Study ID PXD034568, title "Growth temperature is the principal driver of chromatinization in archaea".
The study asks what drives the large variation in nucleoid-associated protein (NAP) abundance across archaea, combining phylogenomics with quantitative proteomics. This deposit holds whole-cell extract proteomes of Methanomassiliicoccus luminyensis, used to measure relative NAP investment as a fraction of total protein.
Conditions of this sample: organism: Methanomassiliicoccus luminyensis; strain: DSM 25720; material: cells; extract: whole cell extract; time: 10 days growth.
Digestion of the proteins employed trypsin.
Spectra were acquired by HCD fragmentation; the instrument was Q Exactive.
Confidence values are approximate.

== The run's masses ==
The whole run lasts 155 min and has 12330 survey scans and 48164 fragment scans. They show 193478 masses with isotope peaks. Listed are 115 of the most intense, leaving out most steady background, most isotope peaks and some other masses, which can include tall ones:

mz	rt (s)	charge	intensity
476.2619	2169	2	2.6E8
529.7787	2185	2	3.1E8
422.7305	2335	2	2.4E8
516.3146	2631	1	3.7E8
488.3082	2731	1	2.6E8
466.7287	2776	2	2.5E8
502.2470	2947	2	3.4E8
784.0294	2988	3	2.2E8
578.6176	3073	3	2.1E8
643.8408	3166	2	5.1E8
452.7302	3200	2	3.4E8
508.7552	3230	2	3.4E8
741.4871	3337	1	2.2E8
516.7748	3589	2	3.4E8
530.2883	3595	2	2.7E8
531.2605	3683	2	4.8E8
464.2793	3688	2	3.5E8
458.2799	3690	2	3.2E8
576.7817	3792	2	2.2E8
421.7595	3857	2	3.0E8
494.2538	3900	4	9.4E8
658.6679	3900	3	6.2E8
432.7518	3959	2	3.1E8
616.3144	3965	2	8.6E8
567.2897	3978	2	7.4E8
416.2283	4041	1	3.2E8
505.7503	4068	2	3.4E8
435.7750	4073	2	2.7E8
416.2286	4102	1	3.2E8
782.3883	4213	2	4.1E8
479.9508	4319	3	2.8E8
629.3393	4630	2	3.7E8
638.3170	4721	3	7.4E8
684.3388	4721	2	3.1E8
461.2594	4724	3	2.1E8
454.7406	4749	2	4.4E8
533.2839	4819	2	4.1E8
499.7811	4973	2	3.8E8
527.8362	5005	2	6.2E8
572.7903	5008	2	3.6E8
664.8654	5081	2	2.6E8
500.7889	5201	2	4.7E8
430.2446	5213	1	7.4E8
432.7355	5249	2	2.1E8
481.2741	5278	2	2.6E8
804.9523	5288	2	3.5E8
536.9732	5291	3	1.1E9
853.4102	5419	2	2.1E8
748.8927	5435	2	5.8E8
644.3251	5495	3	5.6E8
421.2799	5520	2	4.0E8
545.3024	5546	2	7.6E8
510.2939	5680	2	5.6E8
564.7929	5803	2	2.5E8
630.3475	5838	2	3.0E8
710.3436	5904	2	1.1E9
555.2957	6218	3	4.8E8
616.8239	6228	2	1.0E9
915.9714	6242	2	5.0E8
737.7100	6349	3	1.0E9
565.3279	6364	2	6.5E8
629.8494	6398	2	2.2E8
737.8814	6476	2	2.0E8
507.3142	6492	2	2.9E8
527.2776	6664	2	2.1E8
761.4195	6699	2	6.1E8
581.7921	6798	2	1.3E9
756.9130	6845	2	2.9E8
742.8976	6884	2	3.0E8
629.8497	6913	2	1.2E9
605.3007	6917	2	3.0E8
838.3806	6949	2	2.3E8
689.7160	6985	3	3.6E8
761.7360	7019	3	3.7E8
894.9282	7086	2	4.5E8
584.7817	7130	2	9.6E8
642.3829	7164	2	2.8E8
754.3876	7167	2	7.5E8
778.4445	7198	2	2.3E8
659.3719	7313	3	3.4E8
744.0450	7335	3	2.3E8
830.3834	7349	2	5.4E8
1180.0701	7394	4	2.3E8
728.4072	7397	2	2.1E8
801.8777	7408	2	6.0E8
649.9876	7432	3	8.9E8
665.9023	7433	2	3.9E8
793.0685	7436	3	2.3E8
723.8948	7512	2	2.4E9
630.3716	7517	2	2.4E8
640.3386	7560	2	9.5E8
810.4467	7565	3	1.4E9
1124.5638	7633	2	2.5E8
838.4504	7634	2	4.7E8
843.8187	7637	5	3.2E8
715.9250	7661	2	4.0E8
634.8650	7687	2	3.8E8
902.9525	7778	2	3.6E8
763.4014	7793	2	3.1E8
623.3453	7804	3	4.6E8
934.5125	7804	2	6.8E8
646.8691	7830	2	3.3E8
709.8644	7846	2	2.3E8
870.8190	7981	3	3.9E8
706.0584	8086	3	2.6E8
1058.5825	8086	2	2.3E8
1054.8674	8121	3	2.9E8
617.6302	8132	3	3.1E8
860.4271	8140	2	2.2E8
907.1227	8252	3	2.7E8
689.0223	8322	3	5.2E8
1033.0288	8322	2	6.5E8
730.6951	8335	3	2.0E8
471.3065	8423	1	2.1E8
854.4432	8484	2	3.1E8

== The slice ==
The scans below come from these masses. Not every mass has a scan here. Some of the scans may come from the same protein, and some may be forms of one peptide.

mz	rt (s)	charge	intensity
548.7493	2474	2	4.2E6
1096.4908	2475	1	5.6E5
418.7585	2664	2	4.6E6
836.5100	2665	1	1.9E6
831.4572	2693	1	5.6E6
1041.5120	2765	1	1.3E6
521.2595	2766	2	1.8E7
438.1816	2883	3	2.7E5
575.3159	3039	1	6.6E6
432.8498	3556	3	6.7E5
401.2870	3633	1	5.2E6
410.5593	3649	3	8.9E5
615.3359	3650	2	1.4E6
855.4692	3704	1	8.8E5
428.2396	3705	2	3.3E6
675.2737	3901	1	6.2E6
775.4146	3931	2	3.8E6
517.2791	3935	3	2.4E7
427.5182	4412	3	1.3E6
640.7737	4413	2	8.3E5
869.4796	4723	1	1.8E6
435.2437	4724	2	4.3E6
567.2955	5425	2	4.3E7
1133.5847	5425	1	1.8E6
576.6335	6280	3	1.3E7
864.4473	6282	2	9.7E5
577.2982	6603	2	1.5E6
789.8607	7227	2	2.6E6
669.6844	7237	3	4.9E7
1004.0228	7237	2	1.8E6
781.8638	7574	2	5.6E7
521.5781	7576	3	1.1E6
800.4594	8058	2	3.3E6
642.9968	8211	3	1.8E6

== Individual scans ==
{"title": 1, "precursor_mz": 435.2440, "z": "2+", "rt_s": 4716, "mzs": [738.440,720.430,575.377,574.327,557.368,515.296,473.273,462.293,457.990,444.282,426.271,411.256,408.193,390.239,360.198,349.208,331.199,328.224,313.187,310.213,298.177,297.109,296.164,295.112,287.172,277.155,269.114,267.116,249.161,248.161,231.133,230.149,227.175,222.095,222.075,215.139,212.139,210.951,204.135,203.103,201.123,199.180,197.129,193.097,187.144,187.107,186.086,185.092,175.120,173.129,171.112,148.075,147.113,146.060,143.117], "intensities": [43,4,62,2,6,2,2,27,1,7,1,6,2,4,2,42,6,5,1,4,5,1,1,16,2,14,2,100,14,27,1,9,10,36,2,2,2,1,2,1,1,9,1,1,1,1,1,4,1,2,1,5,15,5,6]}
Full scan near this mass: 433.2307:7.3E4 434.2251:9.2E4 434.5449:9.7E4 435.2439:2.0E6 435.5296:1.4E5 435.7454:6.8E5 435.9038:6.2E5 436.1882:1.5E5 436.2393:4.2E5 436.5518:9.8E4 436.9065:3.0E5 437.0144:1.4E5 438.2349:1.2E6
Proposed peptides:
#1 MYLLTTK: almost certain
Protein: DNA-directed RNA polymerase subunit Rpo7 (rpo7, U5Q1X5, Methanomassiliicoccus intestinalis)
Ions assigned:
147.11 → y1
185.09 → internal TT-H2O
187.14 → internal LT-CO
197.13 → internal LT-H2O
199.18 → internal LL-CO
203.10 → internal TT
215.14 → internal LT
227.18 → internal LL
230.15 → y2-H2O
231.13 → y2-NH3
248.16 → y2
249.16 → internal YL-CO
267.12 → a2
277.16 → internal YL
295.11 → b2
310.21 → internal LLT-H2O
328.22 → internal LLT
331.20 → y3-H2O
349.21 → y3
390.24 → internal YLL
408.19 → b3
444.28 → y4-H2O
462.29 → y4
557.37 → y5-H2O
575.38 → y5
720.43 → y6-H2O
738.44 → y6

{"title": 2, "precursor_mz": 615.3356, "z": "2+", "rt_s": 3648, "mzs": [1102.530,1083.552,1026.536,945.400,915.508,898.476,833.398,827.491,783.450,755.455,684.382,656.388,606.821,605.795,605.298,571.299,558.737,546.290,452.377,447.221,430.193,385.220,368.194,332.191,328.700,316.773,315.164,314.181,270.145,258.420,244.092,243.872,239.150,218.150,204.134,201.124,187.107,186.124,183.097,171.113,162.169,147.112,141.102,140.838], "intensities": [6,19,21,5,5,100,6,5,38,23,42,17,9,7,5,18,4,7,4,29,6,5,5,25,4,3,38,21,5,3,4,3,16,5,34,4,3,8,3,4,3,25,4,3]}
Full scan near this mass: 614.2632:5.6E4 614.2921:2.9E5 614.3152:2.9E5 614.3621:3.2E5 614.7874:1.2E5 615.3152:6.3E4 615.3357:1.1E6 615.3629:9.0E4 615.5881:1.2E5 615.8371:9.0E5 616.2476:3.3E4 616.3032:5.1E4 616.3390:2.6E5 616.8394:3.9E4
Proposed peptides:
#1 VREWLVDQGK: almost certain
Protein: CoB--CoM heterodisulfide reductase (MMINT_01020, R9T447, Methanomassiliicoccus intestinalis)
Ions assigned:
147.11 → y1
186.12 → y2-H2O
187.11 → y2-NH3
204.13 → y2
239.15 → b2-NH3
244.09 → internal DQ
314.18 → y3-H2O
315.16 → y3-NH3
332.19 → y3
368.19 → b3-NH3
385.22 → b3
430.19 → y4-NH3
447.22 → y4
546.29 → y5
571.30 → b4
606.82 → p-NH3²⁺
656.39 → a5
684.38 → b5
755.46 → a6
783.45 → b6
898.48 → b7
1026.54 → b8
1083.55 → b9

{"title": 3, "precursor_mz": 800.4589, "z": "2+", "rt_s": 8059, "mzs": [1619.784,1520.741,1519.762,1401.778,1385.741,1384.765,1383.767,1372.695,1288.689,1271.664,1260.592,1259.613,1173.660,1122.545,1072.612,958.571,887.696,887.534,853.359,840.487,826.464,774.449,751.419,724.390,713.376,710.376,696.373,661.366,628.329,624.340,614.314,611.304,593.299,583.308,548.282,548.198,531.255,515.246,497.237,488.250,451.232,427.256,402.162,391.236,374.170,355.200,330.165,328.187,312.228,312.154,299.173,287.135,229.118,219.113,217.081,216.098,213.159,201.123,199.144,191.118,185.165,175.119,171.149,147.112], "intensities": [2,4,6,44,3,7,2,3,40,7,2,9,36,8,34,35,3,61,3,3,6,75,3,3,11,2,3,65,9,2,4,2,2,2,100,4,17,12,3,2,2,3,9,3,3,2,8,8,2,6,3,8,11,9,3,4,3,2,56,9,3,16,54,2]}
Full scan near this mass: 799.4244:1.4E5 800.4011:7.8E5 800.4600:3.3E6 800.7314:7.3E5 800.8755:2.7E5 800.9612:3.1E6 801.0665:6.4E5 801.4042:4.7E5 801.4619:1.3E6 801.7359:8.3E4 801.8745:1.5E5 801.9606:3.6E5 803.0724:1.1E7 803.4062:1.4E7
Proposed peptides:
#1 VVLDTNALLLPFER: almost certain
Protein: VapC9 PIN-like domain-containing protein (MMINT_18130, R9T849, Methanomassiliicoccus intestinalis)
Ions assigned:
171.15 → a2
175.12 → y1
185.17 → internal VL-CO
199.14 → b2
201.12 → internal LD-CO
213.16 → internal VL
216.10 → internal TN
217.08 → internal DT
229.12 → internal LD
287.14 → y2-NH3
299.17 → internal NAL
312.15 → internal LDT-H2O
312.23 → b3
328.19 → internal VLD
330.17 → internal LDT
374.17 → internal PFE
402.16 → internal DTNA
427.26 → b4
451.23 → y3
531.26 → y4-NH3
548.28 → y4
624.34 → b6-H2O
661.37 → y5
713.38 → b7
774.45 → y6
826.46 → b8
887.53 → y7
958.57 → y8
1072.61 → y9
1173.66 → y10
1271.66 → y11-NH3
1288.69 → y11
1383.77 → y12-H2O
1401.78 → y12

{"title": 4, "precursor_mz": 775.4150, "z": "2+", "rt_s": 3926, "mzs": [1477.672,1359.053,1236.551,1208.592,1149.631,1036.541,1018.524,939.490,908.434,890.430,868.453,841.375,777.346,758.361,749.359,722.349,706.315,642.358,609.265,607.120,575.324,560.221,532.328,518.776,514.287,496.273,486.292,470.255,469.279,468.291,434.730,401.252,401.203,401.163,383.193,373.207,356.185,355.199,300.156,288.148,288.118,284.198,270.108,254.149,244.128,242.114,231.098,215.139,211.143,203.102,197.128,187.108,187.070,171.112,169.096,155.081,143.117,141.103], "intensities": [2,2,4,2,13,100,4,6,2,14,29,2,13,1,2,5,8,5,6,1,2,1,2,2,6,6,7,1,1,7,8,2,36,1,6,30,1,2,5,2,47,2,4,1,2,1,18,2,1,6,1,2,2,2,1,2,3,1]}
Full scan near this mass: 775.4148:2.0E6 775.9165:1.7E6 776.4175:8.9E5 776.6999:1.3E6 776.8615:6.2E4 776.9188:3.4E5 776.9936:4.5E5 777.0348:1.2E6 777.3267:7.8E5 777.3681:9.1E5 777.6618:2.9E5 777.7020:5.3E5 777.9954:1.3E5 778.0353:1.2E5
Proposed peptides:
#1 TEGIIPAPESSHAIK: almost certain
Protein: Tryptophan synthase beta chain (trpB, R9T513, Methanomassiliicoccus intestinalis)
Ions assigned:
141.10 → internal PA-CO
143.12 → internal GI-CO
169.10 → internal PA
171.11 → internal GI
187.07 → internal EG
203.10 → a2
211.14 → internal IP
231.10 → b2
270.11 → b3-H2O
284.20 → internal GII
288.12 → b3
300.16 → internal EGI
373.21 → a4
383.19 → b4-H2O
401.20 → b4
434.73 → y8²⁺
468.29 → y4
486.29 → a5
496.27 → b5-H2O
514.29 → b5
518.78 → y10²⁺
609.27 → internal PESSHA
642.36 → y6
868.45 → y8
939.49 → y9
1018.52 → y10-H2O
1036.54 → y10
1149.63 → y11

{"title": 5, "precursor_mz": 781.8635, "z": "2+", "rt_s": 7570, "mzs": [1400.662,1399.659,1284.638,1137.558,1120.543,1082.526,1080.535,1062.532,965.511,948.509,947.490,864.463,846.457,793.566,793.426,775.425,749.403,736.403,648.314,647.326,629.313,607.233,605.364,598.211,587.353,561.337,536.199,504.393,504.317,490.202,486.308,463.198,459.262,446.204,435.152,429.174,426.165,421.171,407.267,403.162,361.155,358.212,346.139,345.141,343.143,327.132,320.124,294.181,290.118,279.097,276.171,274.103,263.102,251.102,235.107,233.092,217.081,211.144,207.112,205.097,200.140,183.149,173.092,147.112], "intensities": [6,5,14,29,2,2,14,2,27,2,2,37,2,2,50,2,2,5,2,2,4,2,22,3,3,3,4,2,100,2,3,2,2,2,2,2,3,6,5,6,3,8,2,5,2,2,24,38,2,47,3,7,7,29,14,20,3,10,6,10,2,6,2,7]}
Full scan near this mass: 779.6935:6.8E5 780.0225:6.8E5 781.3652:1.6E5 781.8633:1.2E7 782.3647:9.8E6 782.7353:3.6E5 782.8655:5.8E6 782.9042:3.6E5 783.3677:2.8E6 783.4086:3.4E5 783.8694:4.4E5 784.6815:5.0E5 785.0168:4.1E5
Proposed peptides:
#1 YDFGDTAGMTPLFK: almost certain
Protein: Tryptophan synthase beta chain (trpB, R9T513, Methanomassiliicoccus intestinalis)
Ions assigned:
147.11 → y1
173.09 → internal TA
183.15 → internal PL-CO
205.10 → internal FG
211.14 → internal PL
217.08 → internal DT
235.11 → internal DF-CO
251.10 → a2
263.10 → internal DF
274.10 → internal GDT
276.17 → y2-H2O
279.10 → b2
290.12 → internal GMT
294.18 → y2
320.12 → internal DFG
345.14 → internal GDTA
358.21 → internal PLF
361.16 → internal TAGM
407.27 → y3
421.17 → internal FGDT
426.17 → b3
435.15 → internal DFGD
459.26 → internal TPLF
486.31 → y4-H2O
504.32 → y4
587.35 → y5-H2O
598.21 → b5
605.36 → y5
736.40 → y6
793.43 → y7
846.46 → y8-H2O
864.46 → y8
965.51 → y9
1062.53 → y10-H2O
1080.54 → y10
1137.56 → y11
1284.64 → y12
1399.66 → y13
1400.66 → y13 iso1

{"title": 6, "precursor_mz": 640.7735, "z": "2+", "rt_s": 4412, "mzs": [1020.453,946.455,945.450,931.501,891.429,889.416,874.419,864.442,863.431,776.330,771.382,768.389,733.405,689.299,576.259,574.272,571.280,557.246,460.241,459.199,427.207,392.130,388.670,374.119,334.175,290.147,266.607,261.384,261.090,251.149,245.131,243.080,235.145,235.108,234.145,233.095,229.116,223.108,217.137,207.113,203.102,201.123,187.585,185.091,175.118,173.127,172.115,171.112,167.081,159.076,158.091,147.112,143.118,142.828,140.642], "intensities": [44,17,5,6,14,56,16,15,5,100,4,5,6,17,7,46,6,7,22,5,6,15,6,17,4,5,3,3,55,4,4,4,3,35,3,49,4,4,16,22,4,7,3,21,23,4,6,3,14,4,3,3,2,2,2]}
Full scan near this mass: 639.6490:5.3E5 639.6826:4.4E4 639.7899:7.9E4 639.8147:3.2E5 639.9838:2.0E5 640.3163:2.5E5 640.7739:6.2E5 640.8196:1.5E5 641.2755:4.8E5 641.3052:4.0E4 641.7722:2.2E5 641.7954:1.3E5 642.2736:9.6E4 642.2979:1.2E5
Proposed peptides:
#1 EMMISDFHDR: almost certain
Protein: Serine hydroxymethyltransferase (glyA, R9T640, Methanomassiliicoccus intestinalis)
Ions assigned:
158.09 → y1-NH3
173.13 → internal IS-CO
175.12 → y1
201.12 → internal IS
217.14 → internal MI-CO
233.10 → a2
243.08 → b2-H2O
245.13 → internal MI
261.09 → b2
290.15 → y2
374.12 → b3-H2O
388.67 → y6²⁺
392.13 → b3
427.21 → y3
557.25 → y4-NH3
574.27 → y4
689.30 → y5
776.33 → y6
889.42 → y7
1020.45 → y8

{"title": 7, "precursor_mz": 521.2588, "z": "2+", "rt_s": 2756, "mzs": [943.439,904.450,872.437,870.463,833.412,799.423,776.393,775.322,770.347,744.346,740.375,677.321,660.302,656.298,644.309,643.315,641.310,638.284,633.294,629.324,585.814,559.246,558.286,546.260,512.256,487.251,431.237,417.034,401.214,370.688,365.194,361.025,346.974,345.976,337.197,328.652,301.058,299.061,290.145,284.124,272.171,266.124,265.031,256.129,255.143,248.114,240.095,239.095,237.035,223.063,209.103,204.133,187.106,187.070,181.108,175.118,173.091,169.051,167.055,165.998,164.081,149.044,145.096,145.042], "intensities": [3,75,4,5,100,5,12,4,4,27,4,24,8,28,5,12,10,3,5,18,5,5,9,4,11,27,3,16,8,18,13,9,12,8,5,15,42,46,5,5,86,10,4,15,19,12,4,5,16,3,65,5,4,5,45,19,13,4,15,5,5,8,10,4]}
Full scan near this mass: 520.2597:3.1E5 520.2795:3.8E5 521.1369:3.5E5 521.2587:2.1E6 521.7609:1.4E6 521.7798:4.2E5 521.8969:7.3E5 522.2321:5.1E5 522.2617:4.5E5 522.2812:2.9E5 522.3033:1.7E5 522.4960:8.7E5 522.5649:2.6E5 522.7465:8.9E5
Proposed peptides:
#1 HAGVFEEPR: almost certain
Protein: CoB--CoM heterodisulfide reductase (MMINT_01020, R9T447, Methanomassiliicoccus intestinalis)
Ions assigned:
175.12 → y1
181.11 → a2
209.10 → b2
248.11 → b3-H2O
255.14 → y2-NH3
266.12 → b3
272.17 → y2
337.20 → a4
365.19 → b4
401.21 → y3
512.26 → b5
641.31 → b6
660.30 → y5-NH3
677.32 → y5
770.35 → b7
776.39 → y6
833.41 → y7
904.45 → y8

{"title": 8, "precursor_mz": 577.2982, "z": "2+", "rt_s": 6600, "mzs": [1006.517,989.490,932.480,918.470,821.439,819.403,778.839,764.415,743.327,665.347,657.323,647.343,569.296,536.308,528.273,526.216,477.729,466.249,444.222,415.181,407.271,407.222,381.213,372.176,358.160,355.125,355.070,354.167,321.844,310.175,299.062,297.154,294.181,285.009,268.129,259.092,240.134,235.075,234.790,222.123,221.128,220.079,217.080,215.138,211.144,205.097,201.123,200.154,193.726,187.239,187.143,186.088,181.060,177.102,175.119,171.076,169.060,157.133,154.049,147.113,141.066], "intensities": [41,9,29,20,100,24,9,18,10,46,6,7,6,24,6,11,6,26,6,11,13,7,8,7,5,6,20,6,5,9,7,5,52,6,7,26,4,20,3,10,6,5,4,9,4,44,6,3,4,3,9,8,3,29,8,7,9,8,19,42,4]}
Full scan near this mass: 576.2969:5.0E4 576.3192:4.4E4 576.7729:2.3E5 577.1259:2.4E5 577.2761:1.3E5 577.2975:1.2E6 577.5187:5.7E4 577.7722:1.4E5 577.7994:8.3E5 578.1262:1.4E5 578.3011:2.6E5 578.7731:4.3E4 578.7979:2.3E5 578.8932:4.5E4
Proposed peptides:
#1 FGQGVEELFK: almost certain
Protein: AAA family ATPase, CDC48 subfamily protein (MMINT_17620, R9TBH0, Methanomassiliicoccus intestinalis)
Ions assigned:
147.11 → y1
177.10 → a2
186.09 → internal GQ
205.10 → b2
259.09 → internal EE
294.18 → y2
354.17 → internal EEL-H2O
358.16 → internal VEE
372.18 → internal EEL
407.27 → y3
415.18 → internal GVEE
466.25 → y8-H2O²⁺
536.31 → y4
647.34 → y5-H2O
665.35 → y5
764.42 → y6
821.44 → y7
932.48 → y8-NH3
1006.52 → y9

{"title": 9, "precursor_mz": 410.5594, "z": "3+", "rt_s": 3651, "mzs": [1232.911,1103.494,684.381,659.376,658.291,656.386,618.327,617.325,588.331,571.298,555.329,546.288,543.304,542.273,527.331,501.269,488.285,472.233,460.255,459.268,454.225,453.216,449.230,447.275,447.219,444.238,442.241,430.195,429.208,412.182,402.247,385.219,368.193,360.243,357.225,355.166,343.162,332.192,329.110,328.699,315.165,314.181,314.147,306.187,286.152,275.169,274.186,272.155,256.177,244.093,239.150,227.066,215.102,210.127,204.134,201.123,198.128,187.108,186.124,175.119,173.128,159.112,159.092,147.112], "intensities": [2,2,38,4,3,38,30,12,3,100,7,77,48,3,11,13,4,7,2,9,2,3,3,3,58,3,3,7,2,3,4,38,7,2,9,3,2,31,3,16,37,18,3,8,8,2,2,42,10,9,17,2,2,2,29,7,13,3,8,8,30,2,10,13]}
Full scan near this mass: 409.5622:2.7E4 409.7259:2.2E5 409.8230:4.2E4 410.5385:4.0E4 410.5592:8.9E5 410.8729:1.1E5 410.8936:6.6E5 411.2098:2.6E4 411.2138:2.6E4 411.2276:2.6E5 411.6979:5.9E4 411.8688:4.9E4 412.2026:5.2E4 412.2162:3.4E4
Same neutral mass as scan 2, in a different charge state and at about the same time. Recurring here: that scan's b3, b4, b5, y1, y2, y3, y4 and y5.
Proposed peptides:
#1 VREWLVDQGK: almost certain
Protein: CoB--CoM heterodisulfide reductase (MMINT_01020, R9T447, Methanomassiliicoccus intestinalis)
Ions assigned:
147.11 → y1
159.09 → imm W
186.12 → y2-H2O
187.11 → y2-NH3
204.13 → y2
215.10 → internal VD
239.15 → b2-NH3
244.09 → internal DQ
256.18 → b2
286.15 → b4²⁺
314.18 → y3-H2O
315.17 → y3-NH3
332.19 → y3
343.16 → internal VDQ
357.23 → a3
368.19 → b3-NH3
385.22 → b3
429.21 → y4-H2O
430.20 → y4-NH3
447.22 → y4
472.23 → internal REW
543.30 → a4
546.29 → y5
571.30 → b4
656.39 → a5
659.38 → y6
684.38 → b5

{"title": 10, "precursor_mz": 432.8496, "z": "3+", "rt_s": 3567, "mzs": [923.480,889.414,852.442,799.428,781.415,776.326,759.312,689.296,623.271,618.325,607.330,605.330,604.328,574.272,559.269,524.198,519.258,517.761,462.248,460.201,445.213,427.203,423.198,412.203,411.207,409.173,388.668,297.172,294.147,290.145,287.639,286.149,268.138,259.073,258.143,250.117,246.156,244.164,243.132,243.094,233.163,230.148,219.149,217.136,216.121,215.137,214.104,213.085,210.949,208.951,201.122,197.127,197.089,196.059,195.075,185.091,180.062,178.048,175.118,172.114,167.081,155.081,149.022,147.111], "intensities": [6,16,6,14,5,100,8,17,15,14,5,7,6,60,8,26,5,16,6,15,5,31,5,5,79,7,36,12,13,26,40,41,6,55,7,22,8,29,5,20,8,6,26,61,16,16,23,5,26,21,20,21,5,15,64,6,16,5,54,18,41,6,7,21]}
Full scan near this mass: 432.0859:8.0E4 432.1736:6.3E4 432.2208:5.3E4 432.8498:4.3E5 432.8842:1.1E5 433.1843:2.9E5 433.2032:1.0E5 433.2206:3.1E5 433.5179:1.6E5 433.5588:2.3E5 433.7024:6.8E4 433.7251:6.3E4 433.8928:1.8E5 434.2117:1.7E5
Compared with scan 6, the neutral mass is about 15.99 Da heavier. Recurring here: that scan's y1, y2, y3, y4, y5, y6, y6²⁺ and y7.
Proposed peptides:
#1 EM[Oxidation]MISDFHDR: highly likely
#2 EMM[Oxidation]ISDFHDR: less likely
Same sequence; the site is what is uncertain.
Protein: Serine hydroxymethyltransferase (glyA, R9T640, Methanomassiliicoccus intestinalis)
Ions assigned, taking the likeliest candidate:
175.12 → y1
213.09 → b2-CH4SO
214.10 → y3²⁺
259.07 → b2-H2O
287.64 → y4²⁺
290.15 → y2
388.67 → y6²⁺
427.20 → y3
445.21 → y7²⁺
574.27 → y4
689.30 → y5
776.33 → y6
889.41 → y7

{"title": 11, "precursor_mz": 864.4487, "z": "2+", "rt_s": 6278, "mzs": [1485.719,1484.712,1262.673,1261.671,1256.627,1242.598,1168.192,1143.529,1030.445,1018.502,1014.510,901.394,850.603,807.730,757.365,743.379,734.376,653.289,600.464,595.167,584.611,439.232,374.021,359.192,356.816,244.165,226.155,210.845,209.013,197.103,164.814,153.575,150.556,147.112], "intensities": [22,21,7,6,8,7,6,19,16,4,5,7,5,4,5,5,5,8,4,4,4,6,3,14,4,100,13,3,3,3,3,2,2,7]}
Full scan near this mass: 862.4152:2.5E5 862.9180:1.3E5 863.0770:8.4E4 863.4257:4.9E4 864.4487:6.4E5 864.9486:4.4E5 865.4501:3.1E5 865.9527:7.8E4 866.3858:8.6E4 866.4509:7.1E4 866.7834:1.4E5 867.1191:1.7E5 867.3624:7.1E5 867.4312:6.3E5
Proposed peptides:
#1 LESHGETFE[Methyl]VLIDPK: about even
#2 LESHGETFEVLID[Methyl]PK: less likely
Same sequence; the site is what is uncertain.
Protein: RNA-associated protein (MMINT_04780, R9T553, Methanomassiliicoccus intestinalis), if the peptide is right
Ions assigned, taking the likeliest candidate:
147.11 → y1
226.16 → y2-H2O
244.17 → y2
359.19 → y3
653.29 → b6
734.38 → y13-H2O²⁺
743.38 → y13²⁺
901.39 → b8
1143.53 → b10
1256.63 → b11
1261.67 → y11
1262.67 → y11 iso1
1484.71 → b13
1485.72 → b13 iso1

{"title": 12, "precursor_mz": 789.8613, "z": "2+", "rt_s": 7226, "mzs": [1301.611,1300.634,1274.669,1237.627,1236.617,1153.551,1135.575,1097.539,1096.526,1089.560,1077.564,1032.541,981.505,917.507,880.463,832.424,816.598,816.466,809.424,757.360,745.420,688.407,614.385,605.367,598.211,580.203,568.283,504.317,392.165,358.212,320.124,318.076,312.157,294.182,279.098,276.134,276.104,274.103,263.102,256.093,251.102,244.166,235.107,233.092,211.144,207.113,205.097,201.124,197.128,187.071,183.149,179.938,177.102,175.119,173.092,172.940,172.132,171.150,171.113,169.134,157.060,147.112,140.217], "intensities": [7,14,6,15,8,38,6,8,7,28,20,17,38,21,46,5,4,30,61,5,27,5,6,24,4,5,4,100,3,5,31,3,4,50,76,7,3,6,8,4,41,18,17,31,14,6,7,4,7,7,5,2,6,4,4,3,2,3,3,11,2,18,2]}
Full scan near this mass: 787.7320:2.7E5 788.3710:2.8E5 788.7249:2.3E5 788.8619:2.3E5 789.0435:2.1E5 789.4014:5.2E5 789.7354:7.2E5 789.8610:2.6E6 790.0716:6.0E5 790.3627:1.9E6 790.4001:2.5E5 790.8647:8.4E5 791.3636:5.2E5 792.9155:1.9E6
Relative to scan 5, the neutral mass is about 16.00 Da heavier. Shared peaks include scan 5's b2, b5, y1, y2, y4 and y5. Shifted by that mass: scan 5's y7 to 809.42, y8 to 880.46, y9 to 981.51, y10 to 1096.53, y11 to 1153.55.
Proposed peptides:
#1 YDFGDTAGM[Oxidation]TPLFK: almost certain
Protein: Tryptophan synthase beta chain (trpB, R9T513, Methanomassiliicoccus intestinalis)
Ions assigned:
147.11 → y1
173.09 → internal TA
177.10 → internal FG-CO
183.15 → internal PL-CO
205.10 → internal FG
211.14 → internal PL
235.11 → internal DF-CO
251.10 → a2
256.09 → internal GDT-H2O
263.10 → internal DF
274.10 → internal GDT
279.10 → b2
294.18 → y2
320.12 → internal DFG
358.21 → internal PLF
504.32 → y4
568.28 → y11-H2O²⁺
580.20 → b5-H2O
598.21 → b5
605.37 → y5
688.41 → y6-CH4SO
745.42 → y7-CH4SO
809.42 → y7
816.47 → y8-CH4SO
880.46 → y8
917.51 → y9-CH4SO
981.51 → y9
1032.54 → y10-CH4SO
1089.56 → y11-CH4SO
1096.53 → y10
1153.55 → y11
1236.62 → y12-CH4SO
1300.63 → y12

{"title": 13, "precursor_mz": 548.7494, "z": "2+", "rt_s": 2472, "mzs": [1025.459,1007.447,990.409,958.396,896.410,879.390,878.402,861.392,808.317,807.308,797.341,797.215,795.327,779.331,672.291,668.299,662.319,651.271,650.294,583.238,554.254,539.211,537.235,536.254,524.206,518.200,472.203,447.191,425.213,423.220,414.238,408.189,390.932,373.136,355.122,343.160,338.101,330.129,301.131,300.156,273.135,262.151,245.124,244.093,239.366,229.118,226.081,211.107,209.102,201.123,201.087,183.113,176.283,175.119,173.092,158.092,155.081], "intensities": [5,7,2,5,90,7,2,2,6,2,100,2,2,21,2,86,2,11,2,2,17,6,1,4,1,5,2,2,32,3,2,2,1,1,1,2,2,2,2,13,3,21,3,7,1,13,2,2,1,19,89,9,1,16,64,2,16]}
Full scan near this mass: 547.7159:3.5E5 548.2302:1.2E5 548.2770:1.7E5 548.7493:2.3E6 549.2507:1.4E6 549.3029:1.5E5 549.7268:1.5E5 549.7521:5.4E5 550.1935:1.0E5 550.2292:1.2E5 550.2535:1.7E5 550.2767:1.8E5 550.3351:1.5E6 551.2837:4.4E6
Proposed peptides:
#1 AEVENEYSR: almost certain
Protein: [NiFe] hydrogenase metallocenter assembly protein HypD (MMALV_11490, M9SK97, Methanomethylophilus alvi)
Ions assigned:
158.09 → y1-NH3
173.09 → a2
175.12 → y1
201.09 → b2
201.12 → internal EV-CO
211.11 → internal EV-H2O
226.08 → internal EN-H2O
229.12 → internal EV
244.09 → internal EN
245.12 → y2-NH3
262.15 → y2
300.16 → b3
343.16 → internal VEN
355.12 → internal ENE-H2O
373.14 → internal ENE
408.19 → y3-NH3
425.21 → y3
472.20 → internal EVEN
537.24 → y4-NH3
554.25 → y4
650.29 → y5-H2O
651.27 → y5-NH3
668.30 → y5
779.33 → y6-H2O
797.34 → y6
878.40 → y7-H2O
879.39 → y7-NH3
896.41 → y7
1007.45 → y8-H2O
1025.46 → y8

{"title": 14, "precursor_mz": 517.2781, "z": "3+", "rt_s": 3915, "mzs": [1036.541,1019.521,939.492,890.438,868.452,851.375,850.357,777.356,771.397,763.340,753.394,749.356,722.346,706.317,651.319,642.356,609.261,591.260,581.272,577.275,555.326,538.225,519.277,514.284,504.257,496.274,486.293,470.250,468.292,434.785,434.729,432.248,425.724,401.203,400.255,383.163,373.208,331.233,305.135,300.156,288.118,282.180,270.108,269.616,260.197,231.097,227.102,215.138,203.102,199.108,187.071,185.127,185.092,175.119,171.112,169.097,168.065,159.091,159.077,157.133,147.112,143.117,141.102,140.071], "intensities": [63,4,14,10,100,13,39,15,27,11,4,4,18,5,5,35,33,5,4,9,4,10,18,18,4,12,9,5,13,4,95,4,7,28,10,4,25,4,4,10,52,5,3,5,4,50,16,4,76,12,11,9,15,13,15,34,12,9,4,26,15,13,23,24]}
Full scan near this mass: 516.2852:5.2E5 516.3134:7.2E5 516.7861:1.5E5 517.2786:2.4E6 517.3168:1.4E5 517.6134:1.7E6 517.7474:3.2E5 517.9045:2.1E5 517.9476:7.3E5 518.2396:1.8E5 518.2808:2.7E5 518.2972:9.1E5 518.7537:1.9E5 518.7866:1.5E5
The same neutral mass as scan 4, in a different charge state and at about the same time. Shared peaks include scan 4's b4, b5, y4, y6, y8, y8²⁺, y9 and y10.
Proposed peptides:
#1 TEGIIPAPESSHAIK: almost certain
Protein: Tryptophan synthase beta chain (trpB, R9T513, Methanomassiliicoccus intestinalis)
Ions assigned:
141.10 → internal PA-CO
143.12 → internal GI-CO
147.11 → y1
157.13 → internal AI-CO
159.08 → internal EG-CO
169.10 → internal PA
171.11 → internal GI
185.13 → internal AI
187.07 → internal EG
199.11 → internal PE-CO
203.10 → a2
227.10 → internal PE
231.10 → b2
260.20 → y2
270.11 → b3-H2O
282.18 → internal IPA
288.12 → b3
300.16 → internal EGI
331.23 → y3
373.21 → a4
401.20 → b4
425.72 → y8-H2O²⁺
434.73 → y8²⁺
468.29 → y4
470.25 → y9²⁺
486.29 → a5
496.27 → b5-H2O
514.28 → b5
538.23 → internal PESSH
555.33 → y5
609.26 → internal PESSHA
642.36 → y6
753.39 → y7-H2O
771.40 → y7
868.45 → y8
939.49 → y9
1019.52 → y10-NH3
1036.54 → y10

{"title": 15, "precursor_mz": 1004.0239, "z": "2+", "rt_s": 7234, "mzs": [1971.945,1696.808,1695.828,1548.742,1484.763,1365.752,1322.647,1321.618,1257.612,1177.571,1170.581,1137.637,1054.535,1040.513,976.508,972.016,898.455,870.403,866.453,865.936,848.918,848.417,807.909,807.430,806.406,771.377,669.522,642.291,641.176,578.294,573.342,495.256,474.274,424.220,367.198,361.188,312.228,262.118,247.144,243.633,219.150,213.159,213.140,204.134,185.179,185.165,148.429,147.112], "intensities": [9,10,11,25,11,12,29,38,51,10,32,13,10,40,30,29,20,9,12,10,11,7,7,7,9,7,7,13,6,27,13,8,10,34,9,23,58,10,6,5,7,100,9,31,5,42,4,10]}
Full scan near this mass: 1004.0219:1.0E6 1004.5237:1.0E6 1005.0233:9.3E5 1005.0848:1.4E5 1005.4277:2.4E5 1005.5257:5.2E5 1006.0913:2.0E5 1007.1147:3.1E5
Proposed peptides:
#1 VIVFNLSGHGLLDMGGYSK: almost certain
Protein: Tryptophan synthase beta chain (trpB, R9T513, Methanomassiliicoccus intestinalis)
Ions assigned:
147.11 → y1
185.17 → a2
213.16 → b2
219.15 → internal VF-CO
247.14 → internal VF
262.12 → internal FN
312.23 → b3
361.19 → internal VFN
474.27 → internal IVFN
573.34 → b5
642.29 → y6
848.42 → y16²⁺
848.92 → y16²⁺ iso1
870.40 → y8
1040.51 → y10
1137.64 → b11
1177.57 → y11
1321.62 → y13
1365.75 → b13
1548.74 → y15
1695.83 → y16

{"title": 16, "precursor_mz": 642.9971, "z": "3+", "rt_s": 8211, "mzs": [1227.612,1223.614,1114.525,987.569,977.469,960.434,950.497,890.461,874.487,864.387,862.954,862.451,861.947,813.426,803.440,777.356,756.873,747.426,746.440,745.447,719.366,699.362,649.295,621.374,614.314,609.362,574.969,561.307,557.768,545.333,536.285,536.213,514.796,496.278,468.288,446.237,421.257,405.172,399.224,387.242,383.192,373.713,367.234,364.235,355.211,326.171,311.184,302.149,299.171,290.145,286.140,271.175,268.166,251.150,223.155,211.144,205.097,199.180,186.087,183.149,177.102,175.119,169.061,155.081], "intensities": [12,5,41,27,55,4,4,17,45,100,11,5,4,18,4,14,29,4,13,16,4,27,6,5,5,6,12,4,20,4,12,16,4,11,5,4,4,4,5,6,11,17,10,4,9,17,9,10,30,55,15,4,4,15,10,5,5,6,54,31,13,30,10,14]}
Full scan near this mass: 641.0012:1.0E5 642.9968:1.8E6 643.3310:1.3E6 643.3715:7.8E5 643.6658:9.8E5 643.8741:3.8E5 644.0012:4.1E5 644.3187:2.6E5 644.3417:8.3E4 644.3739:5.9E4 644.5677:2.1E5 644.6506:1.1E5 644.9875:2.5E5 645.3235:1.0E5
Proposed peptides: no confident match

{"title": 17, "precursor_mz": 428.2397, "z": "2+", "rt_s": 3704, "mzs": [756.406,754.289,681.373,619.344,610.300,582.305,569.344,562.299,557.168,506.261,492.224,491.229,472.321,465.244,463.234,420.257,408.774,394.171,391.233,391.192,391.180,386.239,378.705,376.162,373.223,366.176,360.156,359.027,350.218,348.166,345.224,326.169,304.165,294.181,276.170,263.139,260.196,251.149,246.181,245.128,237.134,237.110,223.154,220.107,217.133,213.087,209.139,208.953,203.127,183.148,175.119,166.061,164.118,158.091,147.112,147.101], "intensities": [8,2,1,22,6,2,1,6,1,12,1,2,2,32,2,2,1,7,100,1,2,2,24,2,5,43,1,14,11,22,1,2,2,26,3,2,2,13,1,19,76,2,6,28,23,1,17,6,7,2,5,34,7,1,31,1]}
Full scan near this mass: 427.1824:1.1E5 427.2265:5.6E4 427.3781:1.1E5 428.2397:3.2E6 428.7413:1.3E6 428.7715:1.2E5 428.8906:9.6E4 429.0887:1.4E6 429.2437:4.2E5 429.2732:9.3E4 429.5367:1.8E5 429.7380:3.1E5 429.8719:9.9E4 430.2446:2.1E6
Proposed peptides:
#1 VHIDPFK: almost certain
Protein: RNA-associated protein (MMINT_04780, R9T553, Methanomassiliicoccus intestinalis)
Ions assigned:
147.11 → y1
209.14 → a2
213.09 → internal DP
217.13 → internal PF-CO
223.15 → internal HI-CO
237.13 → b2
245.13 → internal PF
251.15 → internal HI
276.17 → y2-H2O
294.18 → y2
326.17 → internal IDP
350.22 → b3
360.16 → internal DPF
366.18 → internal HID
373.22 → y3-H2O
378.71 → y6²⁺
391.23 → y3
465.24 → b4
506.26 → y4
562.30 → b5
619.34 → y5
756.41 → y6

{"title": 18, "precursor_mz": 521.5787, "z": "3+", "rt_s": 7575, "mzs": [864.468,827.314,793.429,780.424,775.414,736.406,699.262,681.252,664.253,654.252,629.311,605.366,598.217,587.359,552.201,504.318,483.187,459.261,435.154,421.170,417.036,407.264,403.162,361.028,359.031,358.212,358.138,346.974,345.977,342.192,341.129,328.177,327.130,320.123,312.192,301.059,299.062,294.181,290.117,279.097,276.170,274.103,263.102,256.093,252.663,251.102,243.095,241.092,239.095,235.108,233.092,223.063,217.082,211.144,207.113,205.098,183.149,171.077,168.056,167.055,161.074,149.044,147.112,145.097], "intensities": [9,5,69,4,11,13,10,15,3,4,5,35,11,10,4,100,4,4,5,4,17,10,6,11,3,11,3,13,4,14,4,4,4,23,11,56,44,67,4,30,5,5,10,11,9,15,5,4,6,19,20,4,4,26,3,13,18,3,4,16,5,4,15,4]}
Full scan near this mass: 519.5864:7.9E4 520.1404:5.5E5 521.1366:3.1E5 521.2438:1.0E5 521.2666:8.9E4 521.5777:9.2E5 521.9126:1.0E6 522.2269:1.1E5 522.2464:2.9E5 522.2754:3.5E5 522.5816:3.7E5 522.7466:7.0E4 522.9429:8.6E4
The same neutral mass as scan 5, at another charge and at about the same time. The peaks in common include scan 5's y1, y2, y3, y4, y5, y6, y7 and y8.
Proposed peptides:
#1 YDFGDTAGMTPLFK: almost certain
Protein: Tryptophan synthase beta chain (trpB, R9T513, Methanomassiliicoccus intestinalis)
Ions assigned:
147.11 → y1
183.15 → internal PL-CO
205.10 → internal FG
211.14 → internal PL
217.08 → internal DT
235.11 → internal DF-CO
251.10 → a2
252.66 → y4²⁺
256.09 → internal GDT-H2O
263.10 → internal DF
274.10 → internal GDT
276.17 → y2-H2O
279.10 → b2
290.12 → internal GMT
294.18 → y2
312.19 → internal TPL
320.12 → internal DFG
358.21 → internal PLF
407.26 → y3
421.17 → internal FGDT
435.15 → internal DFGD
459.26 → internal TPLF
483.19 → b4
504.32 → y4
587.36 → y5-H2O
598.22 → b5
605.37 → y5
681.25 → b6-H2O
699.26 → b6
736.41 → y6
775.41 → y7-H2O
793.43 → y7
827.31 → b8
864.47 → y8

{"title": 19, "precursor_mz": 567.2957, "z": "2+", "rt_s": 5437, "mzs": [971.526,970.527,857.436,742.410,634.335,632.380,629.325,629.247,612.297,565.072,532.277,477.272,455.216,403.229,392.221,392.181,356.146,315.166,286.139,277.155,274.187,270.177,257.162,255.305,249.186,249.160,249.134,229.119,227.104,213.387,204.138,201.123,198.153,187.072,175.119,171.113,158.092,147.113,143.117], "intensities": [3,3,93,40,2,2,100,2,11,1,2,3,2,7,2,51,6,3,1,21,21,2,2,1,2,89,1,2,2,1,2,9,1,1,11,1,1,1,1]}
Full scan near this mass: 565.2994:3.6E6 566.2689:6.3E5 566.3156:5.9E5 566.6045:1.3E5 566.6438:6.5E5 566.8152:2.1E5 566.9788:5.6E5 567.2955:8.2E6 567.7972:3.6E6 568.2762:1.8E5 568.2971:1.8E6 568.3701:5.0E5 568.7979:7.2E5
Proposed peptides:
#1 YIDIPEEVR: almost certain
Protein: Tryptophan synthase beta chain (trpB, R9T513, Methanomassiliicoccus intestinalis)
Ions assigned:
158.09 → y1-NH3
175.12 → y1
201.12 → internal ID-CO
227.10 → internal PE
229.12 → internal ID
249.16 → a2
257.16 → y2-NH3
274.19 → y2
277.16 → b2
315.17 → y5²⁺
356.15 → internal PEE
392.18 → b3
403.23 → y3
455.22 → internal DIPE
532.28 → y4
612.30 → y5-NH3
629.33 → y5
742.41 → y6
857.44 → y7
970.53 → y8
971.53 → y8 iso1

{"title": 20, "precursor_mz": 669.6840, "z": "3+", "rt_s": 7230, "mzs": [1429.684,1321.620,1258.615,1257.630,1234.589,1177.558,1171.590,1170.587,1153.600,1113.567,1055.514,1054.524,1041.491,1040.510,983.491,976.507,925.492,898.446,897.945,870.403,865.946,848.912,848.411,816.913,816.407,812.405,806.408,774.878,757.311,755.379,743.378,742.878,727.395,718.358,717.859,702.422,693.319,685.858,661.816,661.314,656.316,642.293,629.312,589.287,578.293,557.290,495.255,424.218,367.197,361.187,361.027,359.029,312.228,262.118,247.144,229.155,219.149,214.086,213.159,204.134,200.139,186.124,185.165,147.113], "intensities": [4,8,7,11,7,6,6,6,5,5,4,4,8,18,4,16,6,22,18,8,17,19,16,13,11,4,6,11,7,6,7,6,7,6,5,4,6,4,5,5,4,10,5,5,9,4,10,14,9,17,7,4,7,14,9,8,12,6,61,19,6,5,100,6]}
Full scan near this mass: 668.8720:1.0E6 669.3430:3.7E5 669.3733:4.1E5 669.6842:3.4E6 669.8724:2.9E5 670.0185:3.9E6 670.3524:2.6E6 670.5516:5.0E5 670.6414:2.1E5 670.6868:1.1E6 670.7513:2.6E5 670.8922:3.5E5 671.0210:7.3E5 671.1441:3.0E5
Same neutral mass as scan 15, in a different charge state and at about the same time. The peaks in common include that scan's b3, y1, y6, y8, y10, y11, y13 and y16²⁺.
Proposed peptides:
#1 VIVFNLSGHGLLDMGGYSK: almost certain
Protein: Tryptophan synthase beta chain (trpB, R9T513, Methanomassiliicoccus intestinalis)
Ions assigned:
147.11 → y1
185.17 → a2
213.16 → b2
219.15 → internal VF-CO
247.14 → internal VF
262.12 → internal FN
312.23 → b3
361.19 → internal VFN
589.29 → y11²⁺
642.29 → y6
661.31 → y13²⁺
661.82 → y13²⁺ iso1
717.86 → y14²⁺
718.36 → y14²⁺ iso1
757.31 → y7
774.88 → y15²⁺
848.41 → y16²⁺
848.91 → y16²⁺ iso1
870.40 → y8
897.95 → y17²⁺
898.45 → y17²⁺ iso1
983.49 → y9
1040.51 → y10
1177.56 → y11
1234.59 → y12
1321.62 → y13

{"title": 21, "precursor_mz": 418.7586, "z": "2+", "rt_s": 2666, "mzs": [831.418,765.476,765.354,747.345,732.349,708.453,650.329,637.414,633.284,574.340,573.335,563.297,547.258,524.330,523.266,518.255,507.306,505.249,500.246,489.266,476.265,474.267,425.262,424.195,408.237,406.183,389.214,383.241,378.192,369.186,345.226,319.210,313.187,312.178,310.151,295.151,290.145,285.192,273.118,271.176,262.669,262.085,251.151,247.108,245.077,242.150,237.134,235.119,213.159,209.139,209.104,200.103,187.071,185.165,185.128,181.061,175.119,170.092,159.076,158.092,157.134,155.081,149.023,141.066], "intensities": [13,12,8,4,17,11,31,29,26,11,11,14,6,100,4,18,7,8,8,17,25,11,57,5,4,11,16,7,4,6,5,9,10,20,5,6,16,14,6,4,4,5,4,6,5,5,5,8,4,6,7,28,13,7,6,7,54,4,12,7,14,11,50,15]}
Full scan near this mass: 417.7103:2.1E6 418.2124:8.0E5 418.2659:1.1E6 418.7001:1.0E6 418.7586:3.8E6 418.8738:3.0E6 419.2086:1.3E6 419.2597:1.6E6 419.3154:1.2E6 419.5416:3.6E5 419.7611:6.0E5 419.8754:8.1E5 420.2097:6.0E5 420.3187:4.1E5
Proposed peptides:
#1 AGAIVLHR: almost certain
Protein: CoB--CoM heterodisulfide reductase (MMINT_01020, R9T447, Methanomassiliicoccus intestinalis)
Ions assigned:
157.13 → internal AI-CO
158.09 → y1-NH3
175.12 → y1
185.13 → internal AI
185.17 → internal IV-CO
200.10 → b3
213.16 → internal IV
242.15 → internal GAI
251.15 → internal LH
262.67 → y4²⁺
285.19 → a4
295.15 → y2-NH3
312.18 → y2
313.19 → b4
319.21 → y5²⁺
383.24 → y7²⁺
408.24 → y3-NH3
425.26 → y3
507.31 → y4-NH3
524.33 → y4
637.41 → y5
708.45 → y6
765.48 → y7

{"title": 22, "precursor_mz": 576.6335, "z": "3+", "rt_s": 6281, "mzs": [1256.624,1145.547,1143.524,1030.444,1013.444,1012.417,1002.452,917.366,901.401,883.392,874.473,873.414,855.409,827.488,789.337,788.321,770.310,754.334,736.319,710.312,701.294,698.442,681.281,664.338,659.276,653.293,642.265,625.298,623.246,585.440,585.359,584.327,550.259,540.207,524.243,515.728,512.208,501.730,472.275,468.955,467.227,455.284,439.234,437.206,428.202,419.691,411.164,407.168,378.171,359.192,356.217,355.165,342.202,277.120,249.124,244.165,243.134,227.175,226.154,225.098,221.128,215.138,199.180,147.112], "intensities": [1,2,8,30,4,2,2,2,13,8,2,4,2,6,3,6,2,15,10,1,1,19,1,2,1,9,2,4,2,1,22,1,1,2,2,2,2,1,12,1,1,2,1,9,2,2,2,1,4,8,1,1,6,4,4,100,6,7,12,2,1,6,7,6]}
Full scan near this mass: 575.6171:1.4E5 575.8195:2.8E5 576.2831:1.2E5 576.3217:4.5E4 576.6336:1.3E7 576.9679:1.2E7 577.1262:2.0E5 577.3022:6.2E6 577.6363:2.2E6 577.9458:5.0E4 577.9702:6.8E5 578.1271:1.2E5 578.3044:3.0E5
Proposed peptides: no peptide assigned

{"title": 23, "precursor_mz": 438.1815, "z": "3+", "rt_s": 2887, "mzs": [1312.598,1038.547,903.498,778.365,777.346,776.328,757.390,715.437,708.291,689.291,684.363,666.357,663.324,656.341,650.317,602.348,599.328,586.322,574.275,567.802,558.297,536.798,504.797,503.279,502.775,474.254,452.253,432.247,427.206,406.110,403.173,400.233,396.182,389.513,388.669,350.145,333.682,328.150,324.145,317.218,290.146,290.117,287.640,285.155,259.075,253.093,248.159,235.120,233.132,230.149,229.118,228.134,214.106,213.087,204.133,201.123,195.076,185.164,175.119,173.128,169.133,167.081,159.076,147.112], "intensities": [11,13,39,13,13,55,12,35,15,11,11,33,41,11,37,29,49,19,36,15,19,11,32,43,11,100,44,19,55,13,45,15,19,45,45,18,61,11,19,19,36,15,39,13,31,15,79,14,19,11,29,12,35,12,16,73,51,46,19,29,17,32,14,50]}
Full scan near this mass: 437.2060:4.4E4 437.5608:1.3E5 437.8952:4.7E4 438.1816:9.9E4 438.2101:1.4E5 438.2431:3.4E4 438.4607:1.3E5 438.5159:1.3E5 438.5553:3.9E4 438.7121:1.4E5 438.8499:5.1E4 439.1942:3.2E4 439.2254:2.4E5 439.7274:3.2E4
Compared with scan 10, this peptide measures about 16.00 Da heavier. The peaks in common include scan 10's y2, y3, y3²⁺, y4, y4²⁺, y5, y6 and y6²⁺.
Proposed peptides:
#1 EM[Oxidation]M[Oxidation]ISDFHDR: almost certain
Protein: Serine hydroxymethyltransferase (glyA, R9T640, Methanomassiliicoccus intestinalis)
Ions assigned:
175.12 → y1
213.09 → b2-CH4SO
214.11 → y3²⁺
259.08 → b2-H2O
287.64 → y4²⁺
290.15 → y2
388.67 → y6²⁺
406.11 → b3-H2O
427.21 → y3
574.28 → y4
689.29 → y5
776.33 → y6

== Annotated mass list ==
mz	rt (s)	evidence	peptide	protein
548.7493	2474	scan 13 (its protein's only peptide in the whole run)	AEVENEYSR	[NiFe] hydrogenase metallocenter assembly protein HypD (M9SK97) (rests on one peptide)
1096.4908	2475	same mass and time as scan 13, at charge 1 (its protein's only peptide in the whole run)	AEVENEYSR	[NiFe] hydrogenase metallocenter assembly protein HypD (M9SK97) (rests on one peptide)
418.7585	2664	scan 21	AGAIVLHR	CoB--CoM heterodisulfide reductase (R9T447)
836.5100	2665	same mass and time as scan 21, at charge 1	AGAIVLHR	CoB--CoM heterodisulfide reductase (R9T447)
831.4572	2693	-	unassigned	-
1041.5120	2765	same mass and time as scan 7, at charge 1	HAGVFEEPR	CoB--CoM heterodisulfide reductase (R9T447)
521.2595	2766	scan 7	HAGVFEEPR	CoB--CoM heterodisulfide reductase (R9T447)
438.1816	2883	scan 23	EM[Oxidation]M[Oxidation]ISDFHDR	glyA
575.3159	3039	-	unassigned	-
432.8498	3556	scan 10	EM[Oxidation]MISDFHDR (site uncertain)	glyA
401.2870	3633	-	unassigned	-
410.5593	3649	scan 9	VREWLVDQGK	CoB--CoM heterodisulfide reductase (R9T447)
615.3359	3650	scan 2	VREWLVDQGK	CoB--CoM heterodisulfide reductase (R9T447)
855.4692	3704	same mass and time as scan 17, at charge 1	VHIDPFK	RNA-associated protein (R9T553)
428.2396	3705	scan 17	VHIDPFK	RNA-associated protein (R9T553)
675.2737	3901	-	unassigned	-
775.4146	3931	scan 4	TEGIIPAPESSHAIK	trpB
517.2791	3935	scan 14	TEGIIPAPESSHAIK	trpB
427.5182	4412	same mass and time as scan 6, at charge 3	EMMISDFHDR	glyA
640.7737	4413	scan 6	EMMISDFHDR	glyA
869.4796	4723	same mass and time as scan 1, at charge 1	MYLLTTK	rpo7
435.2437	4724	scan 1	MYLLTTK	rpo7
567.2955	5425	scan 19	YIDIPEEVR	trpB
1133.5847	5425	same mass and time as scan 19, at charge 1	YIDIPEEVR	trpB
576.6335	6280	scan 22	unassigned	-
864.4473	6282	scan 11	LESHGETFE[Methyl]VLIDPK (uncertain)	RNA-associated protein (R9T553), if the peptide is right
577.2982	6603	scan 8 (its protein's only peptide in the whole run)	FGQGVEELFK	AAA family ATPase, CDC48 subfamily protein (R9TBH0) (rests on one peptide)
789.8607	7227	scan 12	YDFGDTAGM[Oxidation]TPLFK	trpB
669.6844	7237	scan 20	VIVFNLSGHGLLDMGGYSK	trpB
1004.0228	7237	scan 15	VIVFNLSGHGLLDMGGYSK	trpB
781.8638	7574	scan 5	YDFGDTAGMTPLFK	trpB
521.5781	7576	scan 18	YDFGDTAGMTPLFK	trpB
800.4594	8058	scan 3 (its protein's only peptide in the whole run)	VVLDTNALLLPFER	VapC9 PIN-like domain-containing protein (R9T849) (rests on one peptide)
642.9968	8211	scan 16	unassigned	-

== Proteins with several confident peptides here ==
- Scans 2, 7, 9 and 21: 3 peptides of CoB--CoM heterodisulfide reductase (MMINT_01020, R9T447, Methanomassiliicoccus intestinalis). These scans cover residues 97-106, 167-174 and 284-292 of its 393 residues.
- Scans 4, 5, 12, 14, 15, 18, 19 and 20: 4 peptides of Tryptophan synthase beta chain (trpB, R9T513, Methanomassiliicoccus intestinalis). These scans cover residues 66-74, 311-324, 380-394 and 411-429 of its 435 residues.